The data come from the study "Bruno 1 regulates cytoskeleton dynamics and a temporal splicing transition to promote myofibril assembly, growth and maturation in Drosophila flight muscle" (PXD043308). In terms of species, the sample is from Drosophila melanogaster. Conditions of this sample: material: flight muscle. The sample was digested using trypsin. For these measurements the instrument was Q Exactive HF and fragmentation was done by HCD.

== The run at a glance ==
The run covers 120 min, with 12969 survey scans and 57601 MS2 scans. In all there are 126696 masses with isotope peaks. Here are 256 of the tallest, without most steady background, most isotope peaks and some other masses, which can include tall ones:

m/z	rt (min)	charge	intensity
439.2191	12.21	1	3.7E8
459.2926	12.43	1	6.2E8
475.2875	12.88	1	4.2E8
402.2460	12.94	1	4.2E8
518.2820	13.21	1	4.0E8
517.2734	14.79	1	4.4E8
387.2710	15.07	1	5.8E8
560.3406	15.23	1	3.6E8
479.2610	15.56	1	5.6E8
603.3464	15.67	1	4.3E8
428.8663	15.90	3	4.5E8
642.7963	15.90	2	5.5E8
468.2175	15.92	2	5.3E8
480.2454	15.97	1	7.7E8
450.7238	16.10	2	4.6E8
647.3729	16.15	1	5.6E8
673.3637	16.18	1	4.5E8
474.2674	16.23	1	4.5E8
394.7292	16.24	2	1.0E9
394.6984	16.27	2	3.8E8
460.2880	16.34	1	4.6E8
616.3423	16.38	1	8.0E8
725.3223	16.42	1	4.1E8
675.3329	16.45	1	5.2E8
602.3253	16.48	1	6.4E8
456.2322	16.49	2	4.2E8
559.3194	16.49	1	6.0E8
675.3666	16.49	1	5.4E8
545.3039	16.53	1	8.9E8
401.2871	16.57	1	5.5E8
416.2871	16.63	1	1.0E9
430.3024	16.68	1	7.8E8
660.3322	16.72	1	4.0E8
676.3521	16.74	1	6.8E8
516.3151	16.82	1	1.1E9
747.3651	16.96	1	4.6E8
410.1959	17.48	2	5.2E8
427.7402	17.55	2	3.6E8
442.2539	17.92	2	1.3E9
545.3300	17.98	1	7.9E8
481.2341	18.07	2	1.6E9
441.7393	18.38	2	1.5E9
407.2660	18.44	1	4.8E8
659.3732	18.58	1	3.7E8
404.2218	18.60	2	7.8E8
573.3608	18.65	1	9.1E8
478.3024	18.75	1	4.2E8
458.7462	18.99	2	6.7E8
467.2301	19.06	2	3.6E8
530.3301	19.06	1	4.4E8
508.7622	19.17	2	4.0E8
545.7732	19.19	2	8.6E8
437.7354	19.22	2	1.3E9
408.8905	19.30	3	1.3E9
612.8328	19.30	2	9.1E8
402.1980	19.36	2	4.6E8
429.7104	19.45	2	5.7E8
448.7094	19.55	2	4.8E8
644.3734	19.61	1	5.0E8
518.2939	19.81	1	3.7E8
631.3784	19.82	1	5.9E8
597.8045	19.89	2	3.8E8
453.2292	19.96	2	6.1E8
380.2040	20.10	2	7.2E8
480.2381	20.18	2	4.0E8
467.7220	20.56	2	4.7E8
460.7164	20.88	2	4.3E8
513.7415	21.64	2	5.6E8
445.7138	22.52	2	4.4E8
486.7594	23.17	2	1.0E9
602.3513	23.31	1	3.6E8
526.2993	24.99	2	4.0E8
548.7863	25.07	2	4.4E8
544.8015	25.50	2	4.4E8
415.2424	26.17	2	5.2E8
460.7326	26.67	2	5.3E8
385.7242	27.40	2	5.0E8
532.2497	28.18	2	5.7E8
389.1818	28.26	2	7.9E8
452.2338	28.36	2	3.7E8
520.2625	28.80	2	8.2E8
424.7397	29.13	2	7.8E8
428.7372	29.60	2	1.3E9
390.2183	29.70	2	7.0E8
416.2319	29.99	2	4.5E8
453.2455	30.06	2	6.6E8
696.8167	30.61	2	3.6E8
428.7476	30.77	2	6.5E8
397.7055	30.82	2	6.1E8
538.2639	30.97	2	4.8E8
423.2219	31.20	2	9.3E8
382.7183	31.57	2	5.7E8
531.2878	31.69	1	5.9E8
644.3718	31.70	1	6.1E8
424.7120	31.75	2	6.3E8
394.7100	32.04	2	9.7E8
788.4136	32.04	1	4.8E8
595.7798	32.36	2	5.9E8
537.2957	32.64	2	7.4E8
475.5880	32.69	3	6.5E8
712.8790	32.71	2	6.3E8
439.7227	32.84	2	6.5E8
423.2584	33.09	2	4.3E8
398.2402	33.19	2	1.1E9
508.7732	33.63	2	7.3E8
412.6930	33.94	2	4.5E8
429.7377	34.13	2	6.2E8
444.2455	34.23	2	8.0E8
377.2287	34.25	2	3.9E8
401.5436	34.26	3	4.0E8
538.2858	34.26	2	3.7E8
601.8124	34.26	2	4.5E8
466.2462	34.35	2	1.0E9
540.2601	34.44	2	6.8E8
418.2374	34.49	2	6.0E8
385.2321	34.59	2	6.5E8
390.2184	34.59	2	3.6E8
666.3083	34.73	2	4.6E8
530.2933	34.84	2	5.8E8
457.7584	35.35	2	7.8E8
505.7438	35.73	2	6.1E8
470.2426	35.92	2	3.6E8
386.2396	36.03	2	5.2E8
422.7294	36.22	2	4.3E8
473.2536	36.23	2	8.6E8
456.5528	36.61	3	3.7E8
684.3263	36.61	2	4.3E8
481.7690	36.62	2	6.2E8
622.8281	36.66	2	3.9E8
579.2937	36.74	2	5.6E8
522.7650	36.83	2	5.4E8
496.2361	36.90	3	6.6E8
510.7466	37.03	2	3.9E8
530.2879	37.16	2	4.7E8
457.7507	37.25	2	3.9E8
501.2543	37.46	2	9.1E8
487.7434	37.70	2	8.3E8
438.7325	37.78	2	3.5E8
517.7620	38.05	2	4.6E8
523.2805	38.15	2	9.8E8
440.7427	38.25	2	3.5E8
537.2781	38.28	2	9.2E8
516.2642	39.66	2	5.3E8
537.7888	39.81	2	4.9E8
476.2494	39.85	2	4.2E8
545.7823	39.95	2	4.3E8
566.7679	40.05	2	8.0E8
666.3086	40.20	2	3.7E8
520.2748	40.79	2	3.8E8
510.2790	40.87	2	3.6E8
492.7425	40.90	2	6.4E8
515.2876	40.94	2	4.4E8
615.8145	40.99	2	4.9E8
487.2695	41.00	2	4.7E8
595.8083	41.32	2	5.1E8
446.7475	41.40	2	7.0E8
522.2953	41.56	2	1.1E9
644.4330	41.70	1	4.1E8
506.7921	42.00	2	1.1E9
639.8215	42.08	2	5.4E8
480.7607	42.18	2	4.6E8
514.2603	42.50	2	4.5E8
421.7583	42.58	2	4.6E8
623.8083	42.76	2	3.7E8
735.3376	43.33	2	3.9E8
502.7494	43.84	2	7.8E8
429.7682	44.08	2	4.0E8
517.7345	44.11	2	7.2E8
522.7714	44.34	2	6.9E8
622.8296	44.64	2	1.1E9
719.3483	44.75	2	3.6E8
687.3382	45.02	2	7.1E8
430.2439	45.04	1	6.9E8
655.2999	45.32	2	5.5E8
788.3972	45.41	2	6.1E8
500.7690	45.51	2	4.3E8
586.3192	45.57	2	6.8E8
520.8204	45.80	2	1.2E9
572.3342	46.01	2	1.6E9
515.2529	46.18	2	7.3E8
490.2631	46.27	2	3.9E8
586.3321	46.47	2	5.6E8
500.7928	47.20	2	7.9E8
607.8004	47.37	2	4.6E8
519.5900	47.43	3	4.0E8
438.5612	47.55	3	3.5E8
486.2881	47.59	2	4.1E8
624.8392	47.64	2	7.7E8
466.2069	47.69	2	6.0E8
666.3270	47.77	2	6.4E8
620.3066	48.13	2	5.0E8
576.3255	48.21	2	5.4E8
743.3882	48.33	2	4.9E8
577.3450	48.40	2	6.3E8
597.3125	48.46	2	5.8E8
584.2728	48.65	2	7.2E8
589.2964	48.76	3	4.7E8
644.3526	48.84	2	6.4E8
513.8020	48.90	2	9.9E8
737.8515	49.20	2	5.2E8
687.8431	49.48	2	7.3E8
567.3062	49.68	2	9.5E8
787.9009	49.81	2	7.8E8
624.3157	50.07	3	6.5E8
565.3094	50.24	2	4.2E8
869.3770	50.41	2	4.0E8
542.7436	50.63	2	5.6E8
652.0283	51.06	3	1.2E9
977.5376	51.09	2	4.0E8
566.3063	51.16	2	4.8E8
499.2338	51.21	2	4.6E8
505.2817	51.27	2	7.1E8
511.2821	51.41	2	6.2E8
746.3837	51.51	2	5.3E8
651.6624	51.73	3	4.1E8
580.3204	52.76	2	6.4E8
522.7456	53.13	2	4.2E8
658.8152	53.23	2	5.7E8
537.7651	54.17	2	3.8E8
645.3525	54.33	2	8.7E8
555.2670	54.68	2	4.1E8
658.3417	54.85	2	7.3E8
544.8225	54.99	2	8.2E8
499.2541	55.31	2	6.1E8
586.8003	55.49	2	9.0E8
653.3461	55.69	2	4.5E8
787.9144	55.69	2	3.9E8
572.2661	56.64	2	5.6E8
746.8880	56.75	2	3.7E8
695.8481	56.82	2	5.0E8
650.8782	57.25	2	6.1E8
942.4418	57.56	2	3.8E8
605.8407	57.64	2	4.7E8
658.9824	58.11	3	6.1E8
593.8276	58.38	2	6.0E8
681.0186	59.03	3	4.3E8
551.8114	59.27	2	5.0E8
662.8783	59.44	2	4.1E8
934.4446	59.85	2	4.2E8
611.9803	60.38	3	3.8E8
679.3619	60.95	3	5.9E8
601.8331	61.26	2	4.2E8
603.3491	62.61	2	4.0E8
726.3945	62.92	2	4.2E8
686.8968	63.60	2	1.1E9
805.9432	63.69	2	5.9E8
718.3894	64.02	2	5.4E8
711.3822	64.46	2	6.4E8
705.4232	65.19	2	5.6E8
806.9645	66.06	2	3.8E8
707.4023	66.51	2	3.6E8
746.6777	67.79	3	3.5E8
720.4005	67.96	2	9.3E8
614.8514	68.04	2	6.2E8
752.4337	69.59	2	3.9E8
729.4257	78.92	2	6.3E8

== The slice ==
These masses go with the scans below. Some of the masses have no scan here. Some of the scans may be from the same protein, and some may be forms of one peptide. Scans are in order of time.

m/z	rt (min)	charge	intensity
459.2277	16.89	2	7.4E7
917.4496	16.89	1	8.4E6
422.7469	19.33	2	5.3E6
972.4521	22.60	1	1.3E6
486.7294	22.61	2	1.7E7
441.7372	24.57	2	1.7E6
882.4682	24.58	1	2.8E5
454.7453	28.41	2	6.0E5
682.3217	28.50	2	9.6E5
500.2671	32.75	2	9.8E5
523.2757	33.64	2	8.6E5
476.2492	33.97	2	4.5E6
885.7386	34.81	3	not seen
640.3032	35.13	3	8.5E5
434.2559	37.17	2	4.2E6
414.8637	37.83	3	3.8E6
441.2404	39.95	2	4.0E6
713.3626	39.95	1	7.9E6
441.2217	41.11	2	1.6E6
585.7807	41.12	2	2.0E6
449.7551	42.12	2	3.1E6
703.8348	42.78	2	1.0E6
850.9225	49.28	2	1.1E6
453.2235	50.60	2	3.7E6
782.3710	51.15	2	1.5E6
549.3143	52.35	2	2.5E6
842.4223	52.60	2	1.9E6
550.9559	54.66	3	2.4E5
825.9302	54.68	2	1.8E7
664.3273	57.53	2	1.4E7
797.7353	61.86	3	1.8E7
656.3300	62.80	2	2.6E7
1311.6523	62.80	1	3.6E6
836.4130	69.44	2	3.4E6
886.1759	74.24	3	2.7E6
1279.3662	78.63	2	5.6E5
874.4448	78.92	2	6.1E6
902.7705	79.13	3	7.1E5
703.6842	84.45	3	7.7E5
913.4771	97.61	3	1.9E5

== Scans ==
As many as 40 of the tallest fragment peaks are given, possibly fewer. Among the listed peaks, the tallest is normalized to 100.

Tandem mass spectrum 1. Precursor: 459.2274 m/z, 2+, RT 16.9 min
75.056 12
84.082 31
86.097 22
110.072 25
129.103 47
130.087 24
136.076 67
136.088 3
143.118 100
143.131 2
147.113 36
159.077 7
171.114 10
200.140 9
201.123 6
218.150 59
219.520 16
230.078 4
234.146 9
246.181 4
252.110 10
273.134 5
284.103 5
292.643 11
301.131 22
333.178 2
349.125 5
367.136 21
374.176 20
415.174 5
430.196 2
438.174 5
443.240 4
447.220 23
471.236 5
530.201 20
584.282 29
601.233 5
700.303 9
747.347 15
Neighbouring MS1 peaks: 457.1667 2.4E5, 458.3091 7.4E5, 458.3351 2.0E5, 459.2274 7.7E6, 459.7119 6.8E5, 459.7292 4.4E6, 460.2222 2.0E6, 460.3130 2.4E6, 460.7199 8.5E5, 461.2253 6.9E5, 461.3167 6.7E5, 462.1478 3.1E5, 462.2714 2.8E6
Peptide candidates:
  GIYHNDAK: 0.99
Peak labels: 84.08 is imm K-NH3, 86.10 is imm L/I, 110.07 is imm H, 129.10 is y1-H2O, 130.09 is y1-NH3, 136.08 is imm Y, 143.12 is a2, 147.11 is y1, 171.11 is b2, 200.14 is y2-H2O, 201.12 is y2-NH3, 218.15 is y2, 230.08 is int. ND, 252.11 is int. HN, 273.13 is int. YH-CO, 292.64 is y5^2, 301.13 is int. YH, 333.18 is y3, 367.14 is int. HND, 374.18 is y6^2, 415.17 is int. YHN, 430.20 is y4-NH3, 438.17 is int. HNDA, 443.24 is a4, 447.22 is y4, 471.24 is b4, 530.20 is int. YHND, 584.28 is y5, 700.30 is b6, 747.35 is y6

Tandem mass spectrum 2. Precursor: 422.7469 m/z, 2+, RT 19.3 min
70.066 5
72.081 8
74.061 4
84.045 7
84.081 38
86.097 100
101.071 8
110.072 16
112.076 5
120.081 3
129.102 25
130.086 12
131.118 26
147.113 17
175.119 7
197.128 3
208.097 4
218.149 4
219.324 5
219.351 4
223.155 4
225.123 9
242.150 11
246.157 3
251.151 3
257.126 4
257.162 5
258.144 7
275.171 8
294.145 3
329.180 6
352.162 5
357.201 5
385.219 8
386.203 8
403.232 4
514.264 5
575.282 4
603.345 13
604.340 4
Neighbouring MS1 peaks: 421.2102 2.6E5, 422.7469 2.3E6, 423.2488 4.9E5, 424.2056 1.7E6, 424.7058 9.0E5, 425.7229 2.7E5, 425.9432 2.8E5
Peptide candidates:
  LQSIQQK: 0.85
Peak labels: 84.05 is imm Q-NH3, 84.08 is imm K-NH3, 86.10 is imm L/I, 101.07 is imm Q, 129.10 is y1-H2O, 130.09 is y1-NH3, 147.11 is y1, 225.12 is b2-NH3, 242.15 is b2, 257.13 is int. QQ, 257.16 is y2-H2O, 258.14 is y2-NH3, 275.17 is y2, 329.18 is b3, 357.20 is y6-H2O^2, 385.22 is y3-H2O, 386.20 is y3-NH3, 403.23 is y3, 603.35 is y5

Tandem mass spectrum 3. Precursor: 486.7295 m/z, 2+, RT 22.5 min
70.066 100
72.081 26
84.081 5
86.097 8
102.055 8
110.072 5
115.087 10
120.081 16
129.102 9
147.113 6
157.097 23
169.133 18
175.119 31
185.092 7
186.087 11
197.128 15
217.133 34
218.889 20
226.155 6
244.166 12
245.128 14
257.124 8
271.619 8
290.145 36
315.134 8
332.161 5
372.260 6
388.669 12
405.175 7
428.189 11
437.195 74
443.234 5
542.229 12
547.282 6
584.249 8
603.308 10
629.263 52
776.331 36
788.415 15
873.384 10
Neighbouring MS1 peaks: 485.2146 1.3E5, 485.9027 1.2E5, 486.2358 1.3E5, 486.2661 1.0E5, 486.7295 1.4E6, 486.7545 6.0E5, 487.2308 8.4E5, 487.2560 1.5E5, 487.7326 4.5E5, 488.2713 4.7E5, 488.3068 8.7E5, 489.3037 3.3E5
Peptide candidates:
  VPFSHDDR: 0.99
Peak labels: 70.07 is imm P, 72.08 is imm V, 110.07 is imm H, 120.08 is imm F, 169.13 is a2, 175.12 is y1, 197.13 is b2, 217.13 is int. PF-CO, 245.13 is int. PF, 271.62 is y4^2, 290.15 is y2, 315.13 is y5^2, 332.16 is int. PFS, 388.67 is y6^2, 405.18 is y3, 428.19 is y7-H2O^2, 437.20 is y7^2, 542.23 is y4, 584.25 is int. PFSHD, 629.26 is y5, 776.33 is y6, 873.38 is y7

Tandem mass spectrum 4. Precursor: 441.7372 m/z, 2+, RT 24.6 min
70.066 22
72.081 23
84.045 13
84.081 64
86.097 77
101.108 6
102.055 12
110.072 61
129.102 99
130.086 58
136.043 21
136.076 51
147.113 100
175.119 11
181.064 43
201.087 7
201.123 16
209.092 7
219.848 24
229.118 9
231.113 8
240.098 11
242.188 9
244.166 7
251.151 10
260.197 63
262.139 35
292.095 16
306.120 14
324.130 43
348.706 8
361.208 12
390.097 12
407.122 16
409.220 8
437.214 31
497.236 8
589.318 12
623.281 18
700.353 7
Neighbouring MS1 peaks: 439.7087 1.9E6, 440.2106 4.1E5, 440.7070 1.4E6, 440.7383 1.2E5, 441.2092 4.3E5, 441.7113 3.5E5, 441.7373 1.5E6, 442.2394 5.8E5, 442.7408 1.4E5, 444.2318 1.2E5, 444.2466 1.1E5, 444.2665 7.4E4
Peptide candidates:
  ADHLADIK: 0.99
Peak labels: 84.08 is imm K-NH3, 86.10 is imm L/I, 101.11 is imm K, 110.07 is imm H, 129.10 is y1-H2O, 130.09 is y1-NH3, 147.11 is y1, 201.12 is int. DI-CO, 229.12 is int. DI, 242.19 is y2-H2O, 251.15 is int. HL, 260.20 is y2, 306.12 is b3-H2O, 324.13 is b3, 348.71 is y6^2, 409.22 is a4, 437.21 is b4, 623.28 is b6

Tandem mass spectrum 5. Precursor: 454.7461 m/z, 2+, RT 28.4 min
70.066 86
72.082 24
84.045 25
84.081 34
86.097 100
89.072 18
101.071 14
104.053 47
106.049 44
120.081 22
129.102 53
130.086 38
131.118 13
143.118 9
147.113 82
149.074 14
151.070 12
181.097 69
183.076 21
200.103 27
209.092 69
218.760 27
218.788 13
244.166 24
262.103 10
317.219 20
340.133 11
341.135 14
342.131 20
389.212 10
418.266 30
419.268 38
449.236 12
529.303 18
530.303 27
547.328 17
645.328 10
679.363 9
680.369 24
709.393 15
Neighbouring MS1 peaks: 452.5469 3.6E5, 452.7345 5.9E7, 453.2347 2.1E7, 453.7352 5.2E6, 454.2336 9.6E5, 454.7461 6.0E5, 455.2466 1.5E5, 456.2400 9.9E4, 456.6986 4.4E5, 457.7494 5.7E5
Peptide candidates:
  AQFITSNK: 0.90
Peak labels: 84.05 is imm Q-NH3, 84.08 is imm K-NH3, 86.10 is imm L/I, 101.07 is imm Q, 120.08 is imm F, 129.10 is y1-H2O, 130.09 is y1-NH3, 147.11 is y1, 183.08 is b2-NH3, 200.10 is b2, 449.24 is y4, 709.39 is y6

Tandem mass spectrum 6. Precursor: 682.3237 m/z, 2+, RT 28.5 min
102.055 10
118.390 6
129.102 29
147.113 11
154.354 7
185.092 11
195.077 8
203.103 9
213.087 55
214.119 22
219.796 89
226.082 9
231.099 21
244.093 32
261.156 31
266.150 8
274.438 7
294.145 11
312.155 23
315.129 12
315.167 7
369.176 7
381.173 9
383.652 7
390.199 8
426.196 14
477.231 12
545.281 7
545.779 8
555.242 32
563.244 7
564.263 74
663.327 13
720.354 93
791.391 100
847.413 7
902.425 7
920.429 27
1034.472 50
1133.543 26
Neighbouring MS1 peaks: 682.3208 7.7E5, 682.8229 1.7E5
Peptide candidates:
  ETVNEAGVSSENK: 0.99
Peak labels: 102.06 is a1, 129.10 is y1-H2O, 147.11 is y1, 203.10 is a2, 213.09 is b2-H2O, 214.12 is int. VN, 226.08 is int. NE-H2O, 231.10 is b2, 244.09 is int. NE, 261.16 is y2, 312.16 is b3-H2O, 315.13 is int. NEA, 315.17 is int. TVN, 390.20 is y3, 426.20 is b4-H2O, 477.23 is y4, 555.24 is b5-H2O, 564.26 is y5, 663.33 is y6, 720.35 is y7, 791.39 is y8, 902.43 is y9-H2O, 920.43 is y9, 1034.47 is y10, 1133.54 is y11

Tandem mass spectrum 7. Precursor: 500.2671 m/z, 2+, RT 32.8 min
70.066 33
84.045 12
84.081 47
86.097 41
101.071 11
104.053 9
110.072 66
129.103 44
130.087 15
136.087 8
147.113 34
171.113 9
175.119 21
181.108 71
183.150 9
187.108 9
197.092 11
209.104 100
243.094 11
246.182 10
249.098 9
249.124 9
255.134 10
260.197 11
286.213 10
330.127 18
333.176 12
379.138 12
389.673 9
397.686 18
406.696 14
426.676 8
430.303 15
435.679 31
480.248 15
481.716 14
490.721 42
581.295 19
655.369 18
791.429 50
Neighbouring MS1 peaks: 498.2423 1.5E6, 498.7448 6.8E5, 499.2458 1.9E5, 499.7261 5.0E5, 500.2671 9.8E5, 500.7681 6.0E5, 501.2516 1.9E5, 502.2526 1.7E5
Peptide candidates:
  HAPITFGEK: 0.99
Peak labels: 70.07 is imm P, 84.05 is imm E-H2O, 84.08 is imm K-NH3, 86.10 is imm L/I, 110.07 is imm H, 129.10 is y1-H2O, 130.09 is y1-NH3, 147.11 is y1, 181.11 is a2, 209.10 is b2, 249.12 is int. TF, 333.18 is y3, 480.25 is y4, 581.30 is y5, 791.43 is y7

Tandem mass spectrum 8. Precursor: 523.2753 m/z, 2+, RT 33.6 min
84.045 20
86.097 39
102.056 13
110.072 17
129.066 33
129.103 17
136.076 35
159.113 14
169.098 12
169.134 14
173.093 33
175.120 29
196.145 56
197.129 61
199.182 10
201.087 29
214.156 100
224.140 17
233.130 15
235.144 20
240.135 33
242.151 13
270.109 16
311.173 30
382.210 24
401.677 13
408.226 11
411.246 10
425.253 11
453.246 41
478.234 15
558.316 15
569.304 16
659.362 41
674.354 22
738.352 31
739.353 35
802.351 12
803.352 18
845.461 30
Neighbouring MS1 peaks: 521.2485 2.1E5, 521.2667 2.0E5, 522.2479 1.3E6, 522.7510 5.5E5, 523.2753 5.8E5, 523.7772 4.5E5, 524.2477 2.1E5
Peptide candidates:
  AESVTFVHR: 0.99
Peak labels: 84.05 is imm E-H2O, 102.06 is imm E, 110.07 is imm H, 173.09 is a2, 175.12 is y1, 201.09 is b2, 270.11 is b3-H2O, 411.25 is y3, 558.32 is y4, 659.36 is y5, 845.46 is y7

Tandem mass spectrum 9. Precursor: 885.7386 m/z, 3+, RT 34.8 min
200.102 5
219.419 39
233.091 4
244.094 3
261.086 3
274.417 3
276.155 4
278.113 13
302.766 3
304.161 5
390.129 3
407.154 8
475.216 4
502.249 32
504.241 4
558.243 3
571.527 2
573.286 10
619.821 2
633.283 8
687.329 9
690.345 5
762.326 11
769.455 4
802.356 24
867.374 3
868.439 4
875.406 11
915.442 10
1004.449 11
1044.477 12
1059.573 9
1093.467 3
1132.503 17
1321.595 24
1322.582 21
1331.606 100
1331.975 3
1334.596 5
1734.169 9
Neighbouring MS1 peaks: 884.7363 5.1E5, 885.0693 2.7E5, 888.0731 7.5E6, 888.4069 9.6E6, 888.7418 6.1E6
Peptide candidates: unassigned

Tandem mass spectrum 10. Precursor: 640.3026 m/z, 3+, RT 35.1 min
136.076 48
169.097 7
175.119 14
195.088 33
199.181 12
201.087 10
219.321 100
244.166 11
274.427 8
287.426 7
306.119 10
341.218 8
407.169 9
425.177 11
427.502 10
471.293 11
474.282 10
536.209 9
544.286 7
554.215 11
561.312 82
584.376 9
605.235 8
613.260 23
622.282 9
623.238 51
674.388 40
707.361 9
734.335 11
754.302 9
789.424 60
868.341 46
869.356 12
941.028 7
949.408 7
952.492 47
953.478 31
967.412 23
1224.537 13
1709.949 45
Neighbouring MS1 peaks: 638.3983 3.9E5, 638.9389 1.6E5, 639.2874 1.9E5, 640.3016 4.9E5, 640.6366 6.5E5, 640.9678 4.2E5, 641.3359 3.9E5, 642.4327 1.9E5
Peptide candidates:
  GEHTEAEGGVYDISNK[Carbamidomethyl]R: 0.75
Peak labels: 136.08 is imm Y, 175.12 is y1, 201.09 is int. EA, 306.12 is b3-H2O, 407.17 is b4-H2O, 425.18 is b4, 474.28 is y3, 536.21 is b5-H2O, 544.29 is y4-NH3, 554.22 is b5, 561.31 is y4, 674.39 is y5, 754.30 is b7, 789.42 is y6, 868.34 is b9, 949.41 is b10-H2O, 952.49 is y7, 967.41 is b10

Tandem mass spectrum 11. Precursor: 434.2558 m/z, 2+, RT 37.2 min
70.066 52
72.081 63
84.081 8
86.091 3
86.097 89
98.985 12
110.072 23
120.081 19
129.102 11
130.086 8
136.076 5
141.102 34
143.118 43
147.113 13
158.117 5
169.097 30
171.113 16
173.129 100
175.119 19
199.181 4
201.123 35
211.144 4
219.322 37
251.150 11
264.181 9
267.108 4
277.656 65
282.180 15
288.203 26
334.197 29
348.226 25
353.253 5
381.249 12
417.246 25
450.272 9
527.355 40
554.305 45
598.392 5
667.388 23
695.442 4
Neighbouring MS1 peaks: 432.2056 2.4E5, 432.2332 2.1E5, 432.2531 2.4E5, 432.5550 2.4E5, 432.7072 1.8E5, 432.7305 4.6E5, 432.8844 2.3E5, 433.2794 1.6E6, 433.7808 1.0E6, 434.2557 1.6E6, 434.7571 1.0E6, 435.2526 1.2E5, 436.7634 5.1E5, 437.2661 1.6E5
Peptide candidates:
  SLLHELR: 0.95
Peak labels: 86.10 is imm L/I, 110.07 is imm H, 173.13 is a2, 175.12 is y1, 201.12 is b2, 251.15 is int. LH, 267.11 is int. HE, 277.66 is y4^2, 288.20 is y2, 334.20 is y5^2, 417.25 is y3, 554.31 is y4, 667.39 is y5

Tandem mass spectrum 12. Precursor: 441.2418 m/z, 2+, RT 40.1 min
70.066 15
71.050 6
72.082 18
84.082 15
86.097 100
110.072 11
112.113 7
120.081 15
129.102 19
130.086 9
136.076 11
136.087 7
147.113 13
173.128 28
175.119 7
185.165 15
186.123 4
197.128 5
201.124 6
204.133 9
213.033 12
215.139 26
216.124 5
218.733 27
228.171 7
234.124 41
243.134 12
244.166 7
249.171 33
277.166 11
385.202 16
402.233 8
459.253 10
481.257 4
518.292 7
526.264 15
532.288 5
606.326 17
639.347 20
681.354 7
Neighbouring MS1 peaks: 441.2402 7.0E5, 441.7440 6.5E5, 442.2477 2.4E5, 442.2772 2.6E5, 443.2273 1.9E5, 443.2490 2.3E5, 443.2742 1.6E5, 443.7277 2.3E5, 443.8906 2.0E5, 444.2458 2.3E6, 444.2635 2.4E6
Peptide candidates:
  LEITYSR: 0.70
  SLYGLGGSK: 0.10
More than one peptide fits the precursor and some of the fragments.
Peak labels, assuming the first: 86.10 is imm L/I, 136.08 is imm Y, 175.12 is y1, 215.14 is a2, 243.13 is b2, 526.26 is y4, 639.35 is y5

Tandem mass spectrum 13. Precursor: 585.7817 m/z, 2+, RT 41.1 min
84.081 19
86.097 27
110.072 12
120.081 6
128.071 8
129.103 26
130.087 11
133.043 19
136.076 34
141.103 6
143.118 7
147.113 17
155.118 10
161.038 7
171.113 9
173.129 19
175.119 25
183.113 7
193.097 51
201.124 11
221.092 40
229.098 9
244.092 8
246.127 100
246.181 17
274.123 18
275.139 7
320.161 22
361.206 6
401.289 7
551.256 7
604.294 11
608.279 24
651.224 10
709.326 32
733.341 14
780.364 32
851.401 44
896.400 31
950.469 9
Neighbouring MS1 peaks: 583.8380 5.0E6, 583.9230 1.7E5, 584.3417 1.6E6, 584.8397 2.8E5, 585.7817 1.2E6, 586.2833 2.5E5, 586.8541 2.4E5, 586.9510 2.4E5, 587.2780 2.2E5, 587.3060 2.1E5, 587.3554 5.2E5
Peptide candidates:
  GYVAATGFNDR: 0.99
Peak labels: 120.08 is imm F, 136.08 is imm Y, 143.12 is int. VA-CO, 171.11 is int. VA, 175.12 is y1, 193.10 is a2, 221.09 is b2, 320.16 is b3, 551.26 is y4, 608.28 is y5, 709.33 is y6, 780.36 is y7, 851.40 is y8, 950.47 is y9

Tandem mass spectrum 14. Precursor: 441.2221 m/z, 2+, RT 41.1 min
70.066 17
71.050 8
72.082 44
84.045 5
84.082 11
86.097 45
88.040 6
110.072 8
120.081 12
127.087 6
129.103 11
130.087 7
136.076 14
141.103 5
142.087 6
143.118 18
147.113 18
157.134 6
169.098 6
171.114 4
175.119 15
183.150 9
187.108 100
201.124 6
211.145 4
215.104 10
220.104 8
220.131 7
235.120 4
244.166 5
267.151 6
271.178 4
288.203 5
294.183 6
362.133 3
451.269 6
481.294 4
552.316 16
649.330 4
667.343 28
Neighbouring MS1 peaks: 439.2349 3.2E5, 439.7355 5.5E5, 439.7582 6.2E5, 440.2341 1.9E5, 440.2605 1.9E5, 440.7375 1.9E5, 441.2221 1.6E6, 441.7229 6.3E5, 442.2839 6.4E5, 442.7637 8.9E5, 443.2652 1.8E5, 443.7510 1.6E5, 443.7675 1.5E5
Peptide candidates:
  DVDTYIR: 0.99
Peak labels: 72.08 is imm V, 86.10 is imm L/I, 88.04 is a1, 136.08 is imm Y, 175.12 is y1, 187.11 is a2, 215.10 is b2, 271.18 is y2-NH3, 288.20 is y2, 451.27 is y3, 552.32 is y4, 649.33 is y5-H2O, 667.34 is y5

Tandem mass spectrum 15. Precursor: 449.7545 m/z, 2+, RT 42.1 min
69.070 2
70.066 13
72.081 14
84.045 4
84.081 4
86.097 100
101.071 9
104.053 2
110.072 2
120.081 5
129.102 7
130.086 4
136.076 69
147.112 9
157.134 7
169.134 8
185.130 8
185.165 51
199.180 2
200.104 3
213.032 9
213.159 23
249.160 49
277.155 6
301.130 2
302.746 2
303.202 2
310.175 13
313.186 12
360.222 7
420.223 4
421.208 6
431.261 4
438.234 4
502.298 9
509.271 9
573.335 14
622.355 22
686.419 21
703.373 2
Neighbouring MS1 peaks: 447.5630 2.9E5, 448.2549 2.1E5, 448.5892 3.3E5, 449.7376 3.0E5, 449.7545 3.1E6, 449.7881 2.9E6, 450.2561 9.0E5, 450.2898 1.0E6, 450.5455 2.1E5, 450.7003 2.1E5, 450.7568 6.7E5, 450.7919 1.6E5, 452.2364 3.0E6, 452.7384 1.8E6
Peptide candidates:
  YILAQYK: 0.99
Peak labels: 84.05 is imm Q-NH3, 84.08 is imm K-NH3, 86.10 is imm L/I, 101.07 is imm Q, 129.10 is y1-H2O, 130.09 is y1-NH3, 136.08 is imm Y, 147.11 is y1, 157.13 is int. LA-CO, 185.13 is int. LA, 200.10 is int. AQ, 249.16 is a2, 277.16 is b2, 310.18 is y2, 313.19 is int. LAQ, 420.22 is y3-H2O, 421.21 is y3-NH3, 438.23 is y3, 509.27 is y4, 622.36 is y5
Probably mixed in: IVLAAAGGVK (2+, m/z 449.79): 213.16 is b2, 303.20 is y3, 360.22 is y4, 431.26 is y5, 502.30 is y6, 573.34 is y7, 686.42 is y8

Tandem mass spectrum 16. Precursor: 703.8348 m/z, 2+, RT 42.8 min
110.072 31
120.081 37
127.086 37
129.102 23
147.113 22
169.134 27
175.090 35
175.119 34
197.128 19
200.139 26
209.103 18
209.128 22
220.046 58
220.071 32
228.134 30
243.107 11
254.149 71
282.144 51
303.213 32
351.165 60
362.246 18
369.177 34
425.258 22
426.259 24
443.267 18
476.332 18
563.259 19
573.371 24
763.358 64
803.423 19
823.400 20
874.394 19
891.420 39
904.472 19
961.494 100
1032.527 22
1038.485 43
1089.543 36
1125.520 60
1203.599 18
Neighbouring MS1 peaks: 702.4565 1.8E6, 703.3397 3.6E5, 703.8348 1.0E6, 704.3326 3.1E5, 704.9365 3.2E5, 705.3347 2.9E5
Peptide candidates:
  AMN[Deamidated]GAGTDDATLIR: 0.80
  AMNGAGTDDATLIR picked at isotope +1: 0.05
The 1 Da shift has two readings: isotope or deamidation.
Peak labels, assuming the first: 175.09 is a2, 175.12 is y1, 573.37 is y5, 803.42 is y7, 904.47 is y8, 961.49 is y9, 1032.53 is y10, 1089.54 is y11

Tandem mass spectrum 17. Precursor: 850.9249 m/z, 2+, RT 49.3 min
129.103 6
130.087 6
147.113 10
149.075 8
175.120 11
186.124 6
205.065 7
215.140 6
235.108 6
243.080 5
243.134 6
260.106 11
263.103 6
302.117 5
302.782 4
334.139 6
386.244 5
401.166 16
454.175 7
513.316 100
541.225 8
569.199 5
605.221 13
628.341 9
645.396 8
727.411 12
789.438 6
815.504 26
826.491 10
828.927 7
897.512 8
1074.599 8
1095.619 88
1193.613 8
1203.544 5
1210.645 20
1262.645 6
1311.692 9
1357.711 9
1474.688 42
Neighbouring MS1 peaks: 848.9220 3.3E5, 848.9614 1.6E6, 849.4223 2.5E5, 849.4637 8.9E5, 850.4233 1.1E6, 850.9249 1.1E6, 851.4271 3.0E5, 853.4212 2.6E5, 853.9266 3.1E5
Peptide candidates:
  M[Oxidation]GPSTDPTAVVDPQLR picked at isotope +1: 0.99
Peak labels: 175.12 is y1, 205.07 is b2, 302.12 is b3, 401.17 is int. PSTD, 513.32 is y4, 541.23 is b6-CH4SO, 605.22 is b6, 628.34 is y5, 727.41 is y6, 897.51 is y8, 1095.62 is y10, 1193.61 is y11-NH3, 1210.65 is y11, 1311.69 is y12

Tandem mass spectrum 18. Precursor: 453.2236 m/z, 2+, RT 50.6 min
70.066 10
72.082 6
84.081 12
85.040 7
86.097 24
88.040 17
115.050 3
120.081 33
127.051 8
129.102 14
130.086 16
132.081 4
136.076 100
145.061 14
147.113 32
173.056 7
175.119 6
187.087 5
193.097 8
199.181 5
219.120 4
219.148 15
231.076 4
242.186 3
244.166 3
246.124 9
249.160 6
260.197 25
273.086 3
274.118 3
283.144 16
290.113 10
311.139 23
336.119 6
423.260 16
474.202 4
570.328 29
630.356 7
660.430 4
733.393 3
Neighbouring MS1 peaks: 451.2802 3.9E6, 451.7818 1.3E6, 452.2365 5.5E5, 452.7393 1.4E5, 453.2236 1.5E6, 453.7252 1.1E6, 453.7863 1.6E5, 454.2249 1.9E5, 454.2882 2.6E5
Peptide candidates:
  DGYFYIK: 0.99
Peak labels: 84.08 is imm K-NH3, 86.10 is imm L/I, 88.04 is a1, 120.08 is imm F, 129.10 is y1-H2O, 130.09 is y1-NH3, 136.08 is imm Y, 145.06 is a2, 147.11 is y1, 173.06 is b2, 242.19 is y2-H2O, 260.20 is y2, 283.14 is int. YF-CO, 311.14 is int. YF, 336.12 is b3, 423.26 is y3, 474.20 is int. YFY, 570.33 is y4, 733.39 is y5

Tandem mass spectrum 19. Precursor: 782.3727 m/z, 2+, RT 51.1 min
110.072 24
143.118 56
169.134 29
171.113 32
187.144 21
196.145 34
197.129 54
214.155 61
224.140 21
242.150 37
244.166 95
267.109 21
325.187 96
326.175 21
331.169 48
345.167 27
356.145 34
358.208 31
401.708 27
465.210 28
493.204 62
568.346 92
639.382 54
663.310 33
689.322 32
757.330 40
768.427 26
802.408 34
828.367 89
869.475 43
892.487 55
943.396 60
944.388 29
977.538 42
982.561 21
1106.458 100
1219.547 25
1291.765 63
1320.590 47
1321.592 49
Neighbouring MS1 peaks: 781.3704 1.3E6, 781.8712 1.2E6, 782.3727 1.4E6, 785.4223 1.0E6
Peptide candidates: unassigned
Some peaks fit a peptide that may have been co-isolated: QLTIYDAGTYTC[Carbamidomethyl]R (2+, m/z 781.37): 242.15 is b2, 757.33 is y6, 828.37 is y7, 943.40 is y8, 1106.46 is y9, 1219.55 is y10, 1320.59 is y11

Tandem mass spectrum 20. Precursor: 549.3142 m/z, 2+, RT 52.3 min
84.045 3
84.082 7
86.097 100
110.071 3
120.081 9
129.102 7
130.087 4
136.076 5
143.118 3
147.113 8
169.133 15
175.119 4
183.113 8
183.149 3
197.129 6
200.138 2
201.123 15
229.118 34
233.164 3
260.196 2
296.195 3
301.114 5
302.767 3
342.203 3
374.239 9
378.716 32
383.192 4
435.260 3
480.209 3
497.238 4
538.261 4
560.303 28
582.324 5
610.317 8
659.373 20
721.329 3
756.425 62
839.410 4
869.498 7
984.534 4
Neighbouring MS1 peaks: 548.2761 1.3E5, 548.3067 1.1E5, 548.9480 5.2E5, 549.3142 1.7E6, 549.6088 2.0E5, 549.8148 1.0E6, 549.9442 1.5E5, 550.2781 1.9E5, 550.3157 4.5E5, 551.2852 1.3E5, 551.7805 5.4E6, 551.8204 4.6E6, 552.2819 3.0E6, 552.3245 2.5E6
Peptide candidates:
  LDLPVGENLK: 0.99
Peak labels: 84.05 is imm E-H2O, 84.08 is imm K-NH3, 86.10 is imm L/I, 129.10 is y1-H2O, 130.09 is y1-NH3, 147.11 is y1, 169.13 is int. PV-CO, 197.13 is int. PV, 201.12 is a2, 229.12 is b2, 260.20 is y2, 301.11 is int. GEN, 342.20 is b3, 374.24 is y3, 378.72 is y7^2, 383.19 is int. PVGE, 435.26 is y8^2, 497.24 is int. PVGEN, 560.30 is y5, 610.32 is int. PVGENL, 659.37 is y6, 756.43 is y7, 984.53 is y9

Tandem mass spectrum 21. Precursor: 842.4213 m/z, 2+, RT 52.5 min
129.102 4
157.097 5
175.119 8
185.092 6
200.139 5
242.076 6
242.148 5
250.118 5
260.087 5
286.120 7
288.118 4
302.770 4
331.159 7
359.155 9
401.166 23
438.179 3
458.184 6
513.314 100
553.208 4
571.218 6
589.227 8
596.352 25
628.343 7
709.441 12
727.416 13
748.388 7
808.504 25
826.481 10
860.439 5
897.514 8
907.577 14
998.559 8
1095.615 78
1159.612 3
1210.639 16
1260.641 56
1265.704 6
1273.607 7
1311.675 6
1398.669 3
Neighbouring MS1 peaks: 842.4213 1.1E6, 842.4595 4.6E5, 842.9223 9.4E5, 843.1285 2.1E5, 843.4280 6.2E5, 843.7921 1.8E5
Peptide candidates:
  MGPSTDPTAVVDPQLR: 0.99
Peak labels: 157.10 is int. PS-CO, 175.12 is y1, 185.09 is int. PS, 242.15 is int. QL, 286.12 is b3, 401.17 is int. PSTD, 513.31 is y4, 571.22 is b6-H2O, 589.23 is b6, 628.34 is y5, 727.42 is y6, 748.39 is y14^2, 826.48 is y7, 897.51 is y8, 998.56 is y9, 1095.62 is y10, 1210.64 is y11, 1311.68 is y12

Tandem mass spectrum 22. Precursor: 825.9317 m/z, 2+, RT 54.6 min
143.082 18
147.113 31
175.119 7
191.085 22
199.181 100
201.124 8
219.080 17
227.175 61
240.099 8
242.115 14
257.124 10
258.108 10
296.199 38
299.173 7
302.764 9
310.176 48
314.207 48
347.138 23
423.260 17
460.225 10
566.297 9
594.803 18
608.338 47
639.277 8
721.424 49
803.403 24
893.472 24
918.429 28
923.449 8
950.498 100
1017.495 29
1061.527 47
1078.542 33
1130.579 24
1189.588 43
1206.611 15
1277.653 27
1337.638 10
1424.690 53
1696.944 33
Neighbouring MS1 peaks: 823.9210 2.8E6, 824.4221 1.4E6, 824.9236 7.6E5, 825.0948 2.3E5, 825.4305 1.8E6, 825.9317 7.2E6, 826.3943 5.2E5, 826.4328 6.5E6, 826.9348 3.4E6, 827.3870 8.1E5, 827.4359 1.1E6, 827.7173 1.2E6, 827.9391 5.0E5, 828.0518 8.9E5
Peptide candidates:
  IISMQQGGDLGQIYK: 0.99
Peak labels: 147.11 is y1, 191.09 is int. SM-CO, 199.18 is a2, 201.12 is int. IS, 219.08 is int. SM, 227.18 is b2, 257.12 is int. QQ, 296.20 is b3-H2O, 299.17 is int. LGQ, 310.18 is y2, 314.21 is b3, 347.14 is int. SMQ, 423.26 is y3, 460.23 is int. ISMQ, 594.80 is y11-H2O^2, 608.34 is y5, 721.42 is y6, 893.47 is y8, 950.50 is y9, 1061.53 is y10-NH3, 1078.54 is y10, 1189.59 is y11-NH3, 1206.61 is y11, 1337.64 is y12, 1424.69 is y13

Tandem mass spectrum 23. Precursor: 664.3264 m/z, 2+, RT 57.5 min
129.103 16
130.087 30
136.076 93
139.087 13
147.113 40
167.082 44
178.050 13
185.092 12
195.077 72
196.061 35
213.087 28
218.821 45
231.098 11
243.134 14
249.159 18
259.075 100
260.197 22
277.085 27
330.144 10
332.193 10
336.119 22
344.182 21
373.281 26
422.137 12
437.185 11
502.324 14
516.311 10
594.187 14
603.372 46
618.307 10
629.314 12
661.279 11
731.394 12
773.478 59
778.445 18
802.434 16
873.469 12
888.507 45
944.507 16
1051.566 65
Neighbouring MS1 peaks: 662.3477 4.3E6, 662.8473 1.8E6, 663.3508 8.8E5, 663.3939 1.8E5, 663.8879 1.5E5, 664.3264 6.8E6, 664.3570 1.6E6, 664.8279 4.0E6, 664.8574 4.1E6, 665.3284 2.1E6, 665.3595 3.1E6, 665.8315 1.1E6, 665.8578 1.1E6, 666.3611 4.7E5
Peptide candidates:
  EM[Oxidation]YDGITELIK: 0.99
Peak labels: 129.10 is y1-H2O, 130.09 is y1-NH3, 136.08 is imm Y, 147.11 is y1, 213.09 is b2-CH4SO, 231.10 is int. TE, 243.13 is int. EL, 259.08 is b2-H2O, 260.20 is y2, 277.09 is b2, 336.12 is int. YDG, 344.18 is int. ITE, 373.28 is y3, 422.14 is b3-H2O, 502.32 is y4, 594.19 is b5-H2O, 603.37 is y5, 661.28 is b6-CH4SO, 773.48 is y7, 888.51 is y8, 1051.57 is y9
Probably mixed in: AALEAAAIAEAEAK (2+, m/z 664.86): 618.31 is y6, 731.39 is y7, 802.43 is y8, 873.47 is y9, 944.51 is y10

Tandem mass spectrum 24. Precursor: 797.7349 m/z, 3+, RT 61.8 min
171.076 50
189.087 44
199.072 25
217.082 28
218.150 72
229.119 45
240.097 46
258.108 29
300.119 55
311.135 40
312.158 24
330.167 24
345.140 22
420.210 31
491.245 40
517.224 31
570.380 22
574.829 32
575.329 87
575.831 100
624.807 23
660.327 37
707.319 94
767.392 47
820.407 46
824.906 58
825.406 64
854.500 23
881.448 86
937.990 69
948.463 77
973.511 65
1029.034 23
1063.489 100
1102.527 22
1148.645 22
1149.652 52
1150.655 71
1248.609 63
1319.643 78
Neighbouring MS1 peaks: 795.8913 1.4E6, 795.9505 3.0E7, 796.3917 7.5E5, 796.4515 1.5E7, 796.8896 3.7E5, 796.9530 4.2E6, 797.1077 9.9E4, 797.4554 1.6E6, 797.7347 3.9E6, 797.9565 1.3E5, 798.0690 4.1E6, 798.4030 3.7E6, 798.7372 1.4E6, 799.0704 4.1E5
Peptide candidates: unknown

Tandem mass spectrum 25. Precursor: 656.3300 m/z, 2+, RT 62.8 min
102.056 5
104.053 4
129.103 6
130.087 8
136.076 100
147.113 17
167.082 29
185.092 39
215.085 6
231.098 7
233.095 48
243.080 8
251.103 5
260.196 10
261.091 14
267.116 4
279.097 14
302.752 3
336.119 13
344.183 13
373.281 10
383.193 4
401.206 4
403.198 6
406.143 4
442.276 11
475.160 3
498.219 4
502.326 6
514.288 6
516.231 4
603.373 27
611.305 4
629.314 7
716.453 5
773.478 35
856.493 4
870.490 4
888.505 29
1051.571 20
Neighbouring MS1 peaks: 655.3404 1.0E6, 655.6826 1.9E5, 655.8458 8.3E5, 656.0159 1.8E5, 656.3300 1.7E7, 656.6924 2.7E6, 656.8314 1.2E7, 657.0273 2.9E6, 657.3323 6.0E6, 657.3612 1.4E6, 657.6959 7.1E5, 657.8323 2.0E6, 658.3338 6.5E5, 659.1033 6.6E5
Compared with scan 23, the neutral mass is about 15.99 Da lighter. Recurring here: scan 23's y1, y2, y3, y4, y5, y7, y8 and y9. Moved by the same mass: scan 23's b2 to 261.09.
Peptide candidates:
  EMYDGITELIK: 0.99
Peak labels: 102.06 is a1, 104.05 is imm M, 129.10 is y1-H2O, 130.09 is y1-NH3, 136.08 is imm Y, 147.11 is y1, 231.10 is int. TE, 233.10 is a2, 243.08 is b2-H2O, 251.10 is int. YD-CO, 260.20 is y2, 261.09 is b2, 279.10 is int. YD, 336.12 is int. YDG, 344.18 is int. ITE, 373.28 is y3, 401.21 is int. GITE, 406.14 is b3-H2O, 502.33 is y4, 603.37 is y5, 716.45 is y6, 773.48 is y7, 870.49 is y8-H2O, 888.51 is y8, 1051.57 is y9

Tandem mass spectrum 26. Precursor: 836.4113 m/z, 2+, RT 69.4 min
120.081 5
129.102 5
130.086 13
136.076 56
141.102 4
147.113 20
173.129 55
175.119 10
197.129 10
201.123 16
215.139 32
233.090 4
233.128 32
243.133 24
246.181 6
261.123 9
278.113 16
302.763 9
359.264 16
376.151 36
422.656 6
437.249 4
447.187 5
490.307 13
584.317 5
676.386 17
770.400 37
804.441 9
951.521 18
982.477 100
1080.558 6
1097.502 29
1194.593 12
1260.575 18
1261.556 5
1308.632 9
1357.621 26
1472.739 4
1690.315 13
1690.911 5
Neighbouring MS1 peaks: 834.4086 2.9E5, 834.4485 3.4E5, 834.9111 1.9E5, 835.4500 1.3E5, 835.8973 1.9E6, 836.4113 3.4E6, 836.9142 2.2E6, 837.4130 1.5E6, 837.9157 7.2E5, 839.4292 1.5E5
Peptide candidates:
  SIYNNEFQWMLVK: 0.99
Peak labels: 120.08 is imm F, 129.10 is y1-H2O, 130.09 is y1-NH3, 136.08 is imm Y, 147.11 is y1, 173.13 is a2, 201.12 is b2, 246.18 is y2, 359.26 is y3, 490.31 is y4, 676.39 is y5, 804.44 is y6, 951.52 is y7, 1080.56 is y8, 1194.59 is y9, 1308.63 is y10
Probably mixed in: ELAPYDPDWFYVR (2+, m/z 835.90): 175.12 is y1, 243.13 is b2, 437.25 is y3, 584.32 is y4, 770.40 is y5, 982.48 is y7, 1097.50 is y8, 1357.62 is y10

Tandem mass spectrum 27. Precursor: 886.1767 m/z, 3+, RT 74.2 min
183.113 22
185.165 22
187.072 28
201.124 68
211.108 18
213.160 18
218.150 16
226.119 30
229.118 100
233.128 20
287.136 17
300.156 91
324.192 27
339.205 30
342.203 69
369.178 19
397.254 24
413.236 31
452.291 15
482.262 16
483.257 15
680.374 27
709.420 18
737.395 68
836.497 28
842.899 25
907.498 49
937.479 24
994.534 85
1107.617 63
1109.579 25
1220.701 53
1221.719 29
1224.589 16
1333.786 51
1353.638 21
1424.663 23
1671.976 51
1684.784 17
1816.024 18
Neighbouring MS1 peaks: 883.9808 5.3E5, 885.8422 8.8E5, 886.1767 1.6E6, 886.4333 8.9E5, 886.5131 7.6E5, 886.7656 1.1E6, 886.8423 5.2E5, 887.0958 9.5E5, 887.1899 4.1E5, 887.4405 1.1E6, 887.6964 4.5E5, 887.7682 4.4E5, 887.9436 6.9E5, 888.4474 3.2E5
Peptide candidates:
  EVIVSAGAIGSPQILLLSGIGPADHLK picked at isotope +1: 0.90
Peak labels: 185.17 is int. VI-CO, 187.07 is int. AD, 201.12 is a2, 211.11 is b2-H2O, 213.16 is int. VI, 226.12 is int. PQ, 229.12 is b2, 287.14 is int. SAGA, 324.19 is b3-H2O, 339.21 is int. PQI, 342.20 is b3, 397.25 is y3, 452.29 is int. PQIL, 680.37 is y6, 737.40 is y7, 836.50 is y16^2, 907.50 is y9, 994.53 is y10, 1107.62 is y11, 1220.70 is y12, 1333.79 is y13, 1671.98 is y16, 1816.02 is y18

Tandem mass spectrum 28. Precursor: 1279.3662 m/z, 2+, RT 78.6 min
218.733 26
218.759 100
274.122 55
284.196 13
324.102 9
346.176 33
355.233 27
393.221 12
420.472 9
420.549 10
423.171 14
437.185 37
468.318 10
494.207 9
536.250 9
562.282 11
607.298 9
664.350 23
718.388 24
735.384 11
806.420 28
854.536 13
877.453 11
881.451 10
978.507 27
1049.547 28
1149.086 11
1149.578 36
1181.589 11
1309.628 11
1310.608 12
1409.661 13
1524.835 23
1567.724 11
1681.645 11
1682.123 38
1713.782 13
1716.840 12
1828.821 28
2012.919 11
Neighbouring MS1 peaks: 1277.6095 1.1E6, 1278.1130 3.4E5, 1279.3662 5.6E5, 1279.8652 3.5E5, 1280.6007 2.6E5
Peptide candidates: not identified

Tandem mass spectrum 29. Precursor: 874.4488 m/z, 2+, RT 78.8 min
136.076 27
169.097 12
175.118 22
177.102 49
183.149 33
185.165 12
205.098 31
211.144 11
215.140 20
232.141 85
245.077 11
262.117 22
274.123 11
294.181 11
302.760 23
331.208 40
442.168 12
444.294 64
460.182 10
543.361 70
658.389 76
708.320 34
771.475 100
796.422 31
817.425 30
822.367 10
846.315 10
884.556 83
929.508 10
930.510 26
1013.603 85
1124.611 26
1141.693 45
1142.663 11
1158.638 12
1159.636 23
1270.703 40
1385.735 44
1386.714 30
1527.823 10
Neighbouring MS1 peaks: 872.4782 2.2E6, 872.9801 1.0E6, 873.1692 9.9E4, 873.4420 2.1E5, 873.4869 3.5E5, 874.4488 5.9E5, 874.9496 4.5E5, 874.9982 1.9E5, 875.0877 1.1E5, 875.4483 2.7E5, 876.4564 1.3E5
Peptide candidates:
  GFGTDEQEIIDVLVGR: 0.99
Peak labels: 175.12 is y1, 177.10 is a2, 205.10 is b2, 232.14 is y2, 245.08 is int. DE, 262.12 is b3, 331.21 is y3, 444.29 is y4, 460.18 is b5-H2O, 543.36 is y5, 658.39 is y6, 771.48 is y7, 884.56 is y8, 1013.60 is y9, 1270.70 is y11, 1385.74 is y12

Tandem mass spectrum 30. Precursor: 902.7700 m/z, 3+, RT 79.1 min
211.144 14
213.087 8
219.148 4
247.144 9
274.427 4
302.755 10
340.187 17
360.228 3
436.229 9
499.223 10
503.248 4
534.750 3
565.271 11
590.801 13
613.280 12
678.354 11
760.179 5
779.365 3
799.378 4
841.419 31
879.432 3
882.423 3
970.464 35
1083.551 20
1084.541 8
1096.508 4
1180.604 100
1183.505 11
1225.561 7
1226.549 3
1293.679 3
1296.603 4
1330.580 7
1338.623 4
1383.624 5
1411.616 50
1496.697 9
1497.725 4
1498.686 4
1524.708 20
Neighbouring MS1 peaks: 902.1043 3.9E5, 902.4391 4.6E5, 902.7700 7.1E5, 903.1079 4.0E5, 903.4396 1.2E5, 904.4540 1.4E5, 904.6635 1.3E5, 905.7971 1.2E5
Peptide candidates:
  DAPDMIRPDGDVEIPLEYIENFR picked at isotope +2: 0.99
Peak labels: 211.14 is int. IP, 213.09 is int. PD, 340.19 is int. EIP, 436.23 is y3, 503.25 is int. PLEY, 534.75 is b10^2, 565.27 is y4, 590.80 is y9^2, 678.35 is y5, 799.38 is b7, 841.42 is y6, 970.46 is y7, 1083.55 is y8, 1180.60 is y9, 1183.51 is b11, 1293.68 is y10, 1383.62 is a13, 1411.62 is b13, 1496.70 is a14, 1524.71 is b14

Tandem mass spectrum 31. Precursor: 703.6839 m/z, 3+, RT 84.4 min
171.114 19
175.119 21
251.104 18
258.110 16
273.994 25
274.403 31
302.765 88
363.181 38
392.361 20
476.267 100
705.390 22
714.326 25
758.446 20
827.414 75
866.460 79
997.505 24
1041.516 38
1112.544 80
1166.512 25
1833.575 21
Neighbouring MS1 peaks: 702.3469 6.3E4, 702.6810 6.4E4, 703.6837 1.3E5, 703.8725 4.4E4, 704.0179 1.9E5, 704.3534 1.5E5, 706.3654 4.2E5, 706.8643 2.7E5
Peptide candidates:
  KPTEEELVDAMYNLLMGR: 0.90
Peak labels: 175.12 is y1, 363.18 is y3, 476.27 is y4, 714.33 is b6, 827.41 is b7, 866.46 is y7, 997.51 is y8, 1041.52 is b9, 1112.54 is b10, 1166.51 is y10-NH3

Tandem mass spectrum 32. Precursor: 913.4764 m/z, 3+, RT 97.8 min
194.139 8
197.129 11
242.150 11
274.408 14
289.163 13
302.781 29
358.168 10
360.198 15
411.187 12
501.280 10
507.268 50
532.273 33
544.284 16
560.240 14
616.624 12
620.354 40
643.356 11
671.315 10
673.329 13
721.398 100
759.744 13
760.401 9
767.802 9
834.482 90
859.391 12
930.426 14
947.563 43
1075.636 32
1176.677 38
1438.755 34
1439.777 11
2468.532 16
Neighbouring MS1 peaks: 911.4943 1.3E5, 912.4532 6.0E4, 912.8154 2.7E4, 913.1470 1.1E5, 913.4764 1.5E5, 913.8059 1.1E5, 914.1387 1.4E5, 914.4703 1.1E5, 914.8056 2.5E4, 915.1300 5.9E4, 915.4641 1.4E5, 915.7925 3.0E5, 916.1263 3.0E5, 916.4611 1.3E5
Peptide candidates: unassigned

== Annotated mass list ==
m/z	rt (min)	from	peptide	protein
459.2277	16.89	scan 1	GIYHNDAK	Argk1
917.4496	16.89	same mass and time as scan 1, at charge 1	GIYHNDAK	Argk1
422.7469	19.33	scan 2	LQSIQQK	Arc42
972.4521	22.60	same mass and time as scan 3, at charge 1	VPFSHDDR	Argk1
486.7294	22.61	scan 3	VPFSHDDR	Argk1
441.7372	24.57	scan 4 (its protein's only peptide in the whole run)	ADHLADIK	Sirt4 (rests on one peptide)
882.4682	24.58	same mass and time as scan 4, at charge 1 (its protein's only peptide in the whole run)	ADHLADIK	Sirt4 (rests on one peptide)
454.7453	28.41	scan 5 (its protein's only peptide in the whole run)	AQFITSNK	ER membrane protein complex subunit 10 (Q29QP3) (rests on one peptide)
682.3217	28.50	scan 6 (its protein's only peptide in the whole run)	ETVNEAGVSSENK	MIP02843p (C0PTW4) (rests on one peptide)
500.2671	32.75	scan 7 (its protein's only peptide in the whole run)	HAPITFGEK	cass (rests on one peptide)
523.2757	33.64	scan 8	AESVTFVHR	GH11762p (Q9VY05)
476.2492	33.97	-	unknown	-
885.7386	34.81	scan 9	unknown	-
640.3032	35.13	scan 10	GEHTEAEGGVYDISNK[Carbamidomethyl]R (uncertain)	Argk1, if the peptide is right
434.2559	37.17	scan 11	SLLHELR	Protein FMC1 homolog (Q0IGZ9)
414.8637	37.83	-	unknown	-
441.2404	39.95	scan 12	LEITYSR (uncertain)	Large ribosomal subunit protein mL62 (C0MKK6), if the peptide is right
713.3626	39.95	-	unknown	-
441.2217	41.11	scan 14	DVDTYIR	GH11762p (Q9VY05)
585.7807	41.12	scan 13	GYVAATGFNDR	GH11762p (Q9VY05)
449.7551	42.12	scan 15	YILAQYK	Protein FMC1 homolog (Q0IGZ9)
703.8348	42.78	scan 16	AMN[Deamidated]GAGTDDATLIR (uncertain)	AnxB10
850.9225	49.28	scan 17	M[Oxidation]GPSTDPTAVVDPQLR picked at isotope +1	GH11762p (Q9VY05)
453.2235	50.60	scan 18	DGYFYIK	Large ribosomal subunit protein mL62 (C0MKK6)
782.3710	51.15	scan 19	unknown	-
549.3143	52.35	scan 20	LDLPVGENLK	GH11762p (Q9VY05)
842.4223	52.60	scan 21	MGPSTDPTAVVDPQLR	GH11762p (Q9VY05)
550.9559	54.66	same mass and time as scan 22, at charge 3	IISMQQGGDLGQIYK	Argk1
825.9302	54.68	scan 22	IISMQQGGDLGQIYK	Argk1
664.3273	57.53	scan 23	EM[Oxidation]YDGITELIK	Argk1
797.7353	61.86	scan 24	unknown	-
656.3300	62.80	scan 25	EMYDGITELIK	Argk1
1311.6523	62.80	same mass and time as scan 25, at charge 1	EMYDGITELIK	Argk1
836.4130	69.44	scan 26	SIYNNEFQWMLVK	Tom6
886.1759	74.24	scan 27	EVIVSAGAIGSPQILLLSGIGPADHLK picked at isotope +1	GH11762p (Q9VY05)
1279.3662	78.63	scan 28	unknown	-
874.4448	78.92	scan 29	GFGTDEQEIIDVLVGR	AnxB10
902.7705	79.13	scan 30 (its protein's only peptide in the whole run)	DAPDMIRPDGDVEIPLEYIENFR picked at isotope +2	Sirt4 (rests on one peptide)
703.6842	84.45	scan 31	KPTEEELVDAMYNLLMGR	GH11762p (Q9VY05)
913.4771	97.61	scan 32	unknown	-

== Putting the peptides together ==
- Scans 1, 3, 22, 23 and 25: 4 peptides of Arginine kinase 1 (Argk1, P48610). These scans cover residues 209-216, 230-244, 257-264 and 341-351 of its 356 residues. Scan 10 may belong here too.
- Scans 4 and 30: 2 peptides of NAD-dependent protein deacylase Sirt4 (Sirt4, Q8IRR5). These scans cover residues 185-207 and 283-290 of its 312 residues.
- Scans 8, 13, 14, 17, 20, 21, 27 and 31: 7 peptides of GH11762p (Dmel\CG9512, Q9VY05). These scans cover residues 287-295, 307-333, 341-350, 368-385, 429-439, 492-498 and 558-573 of its 623 residues.
- Scans 11 and 15: 2 peptides of Protein FMC1 homolog (CG34117-RA, Q0IGZ9). These scans cover residues 15-21 and 37-43 of its 107 residues.
- Scans 16 and 29: 2 peptides of Annexin B10 (AnxB10, P22465). These scans cover residues 30-45 and 259-272 of its 321 residues.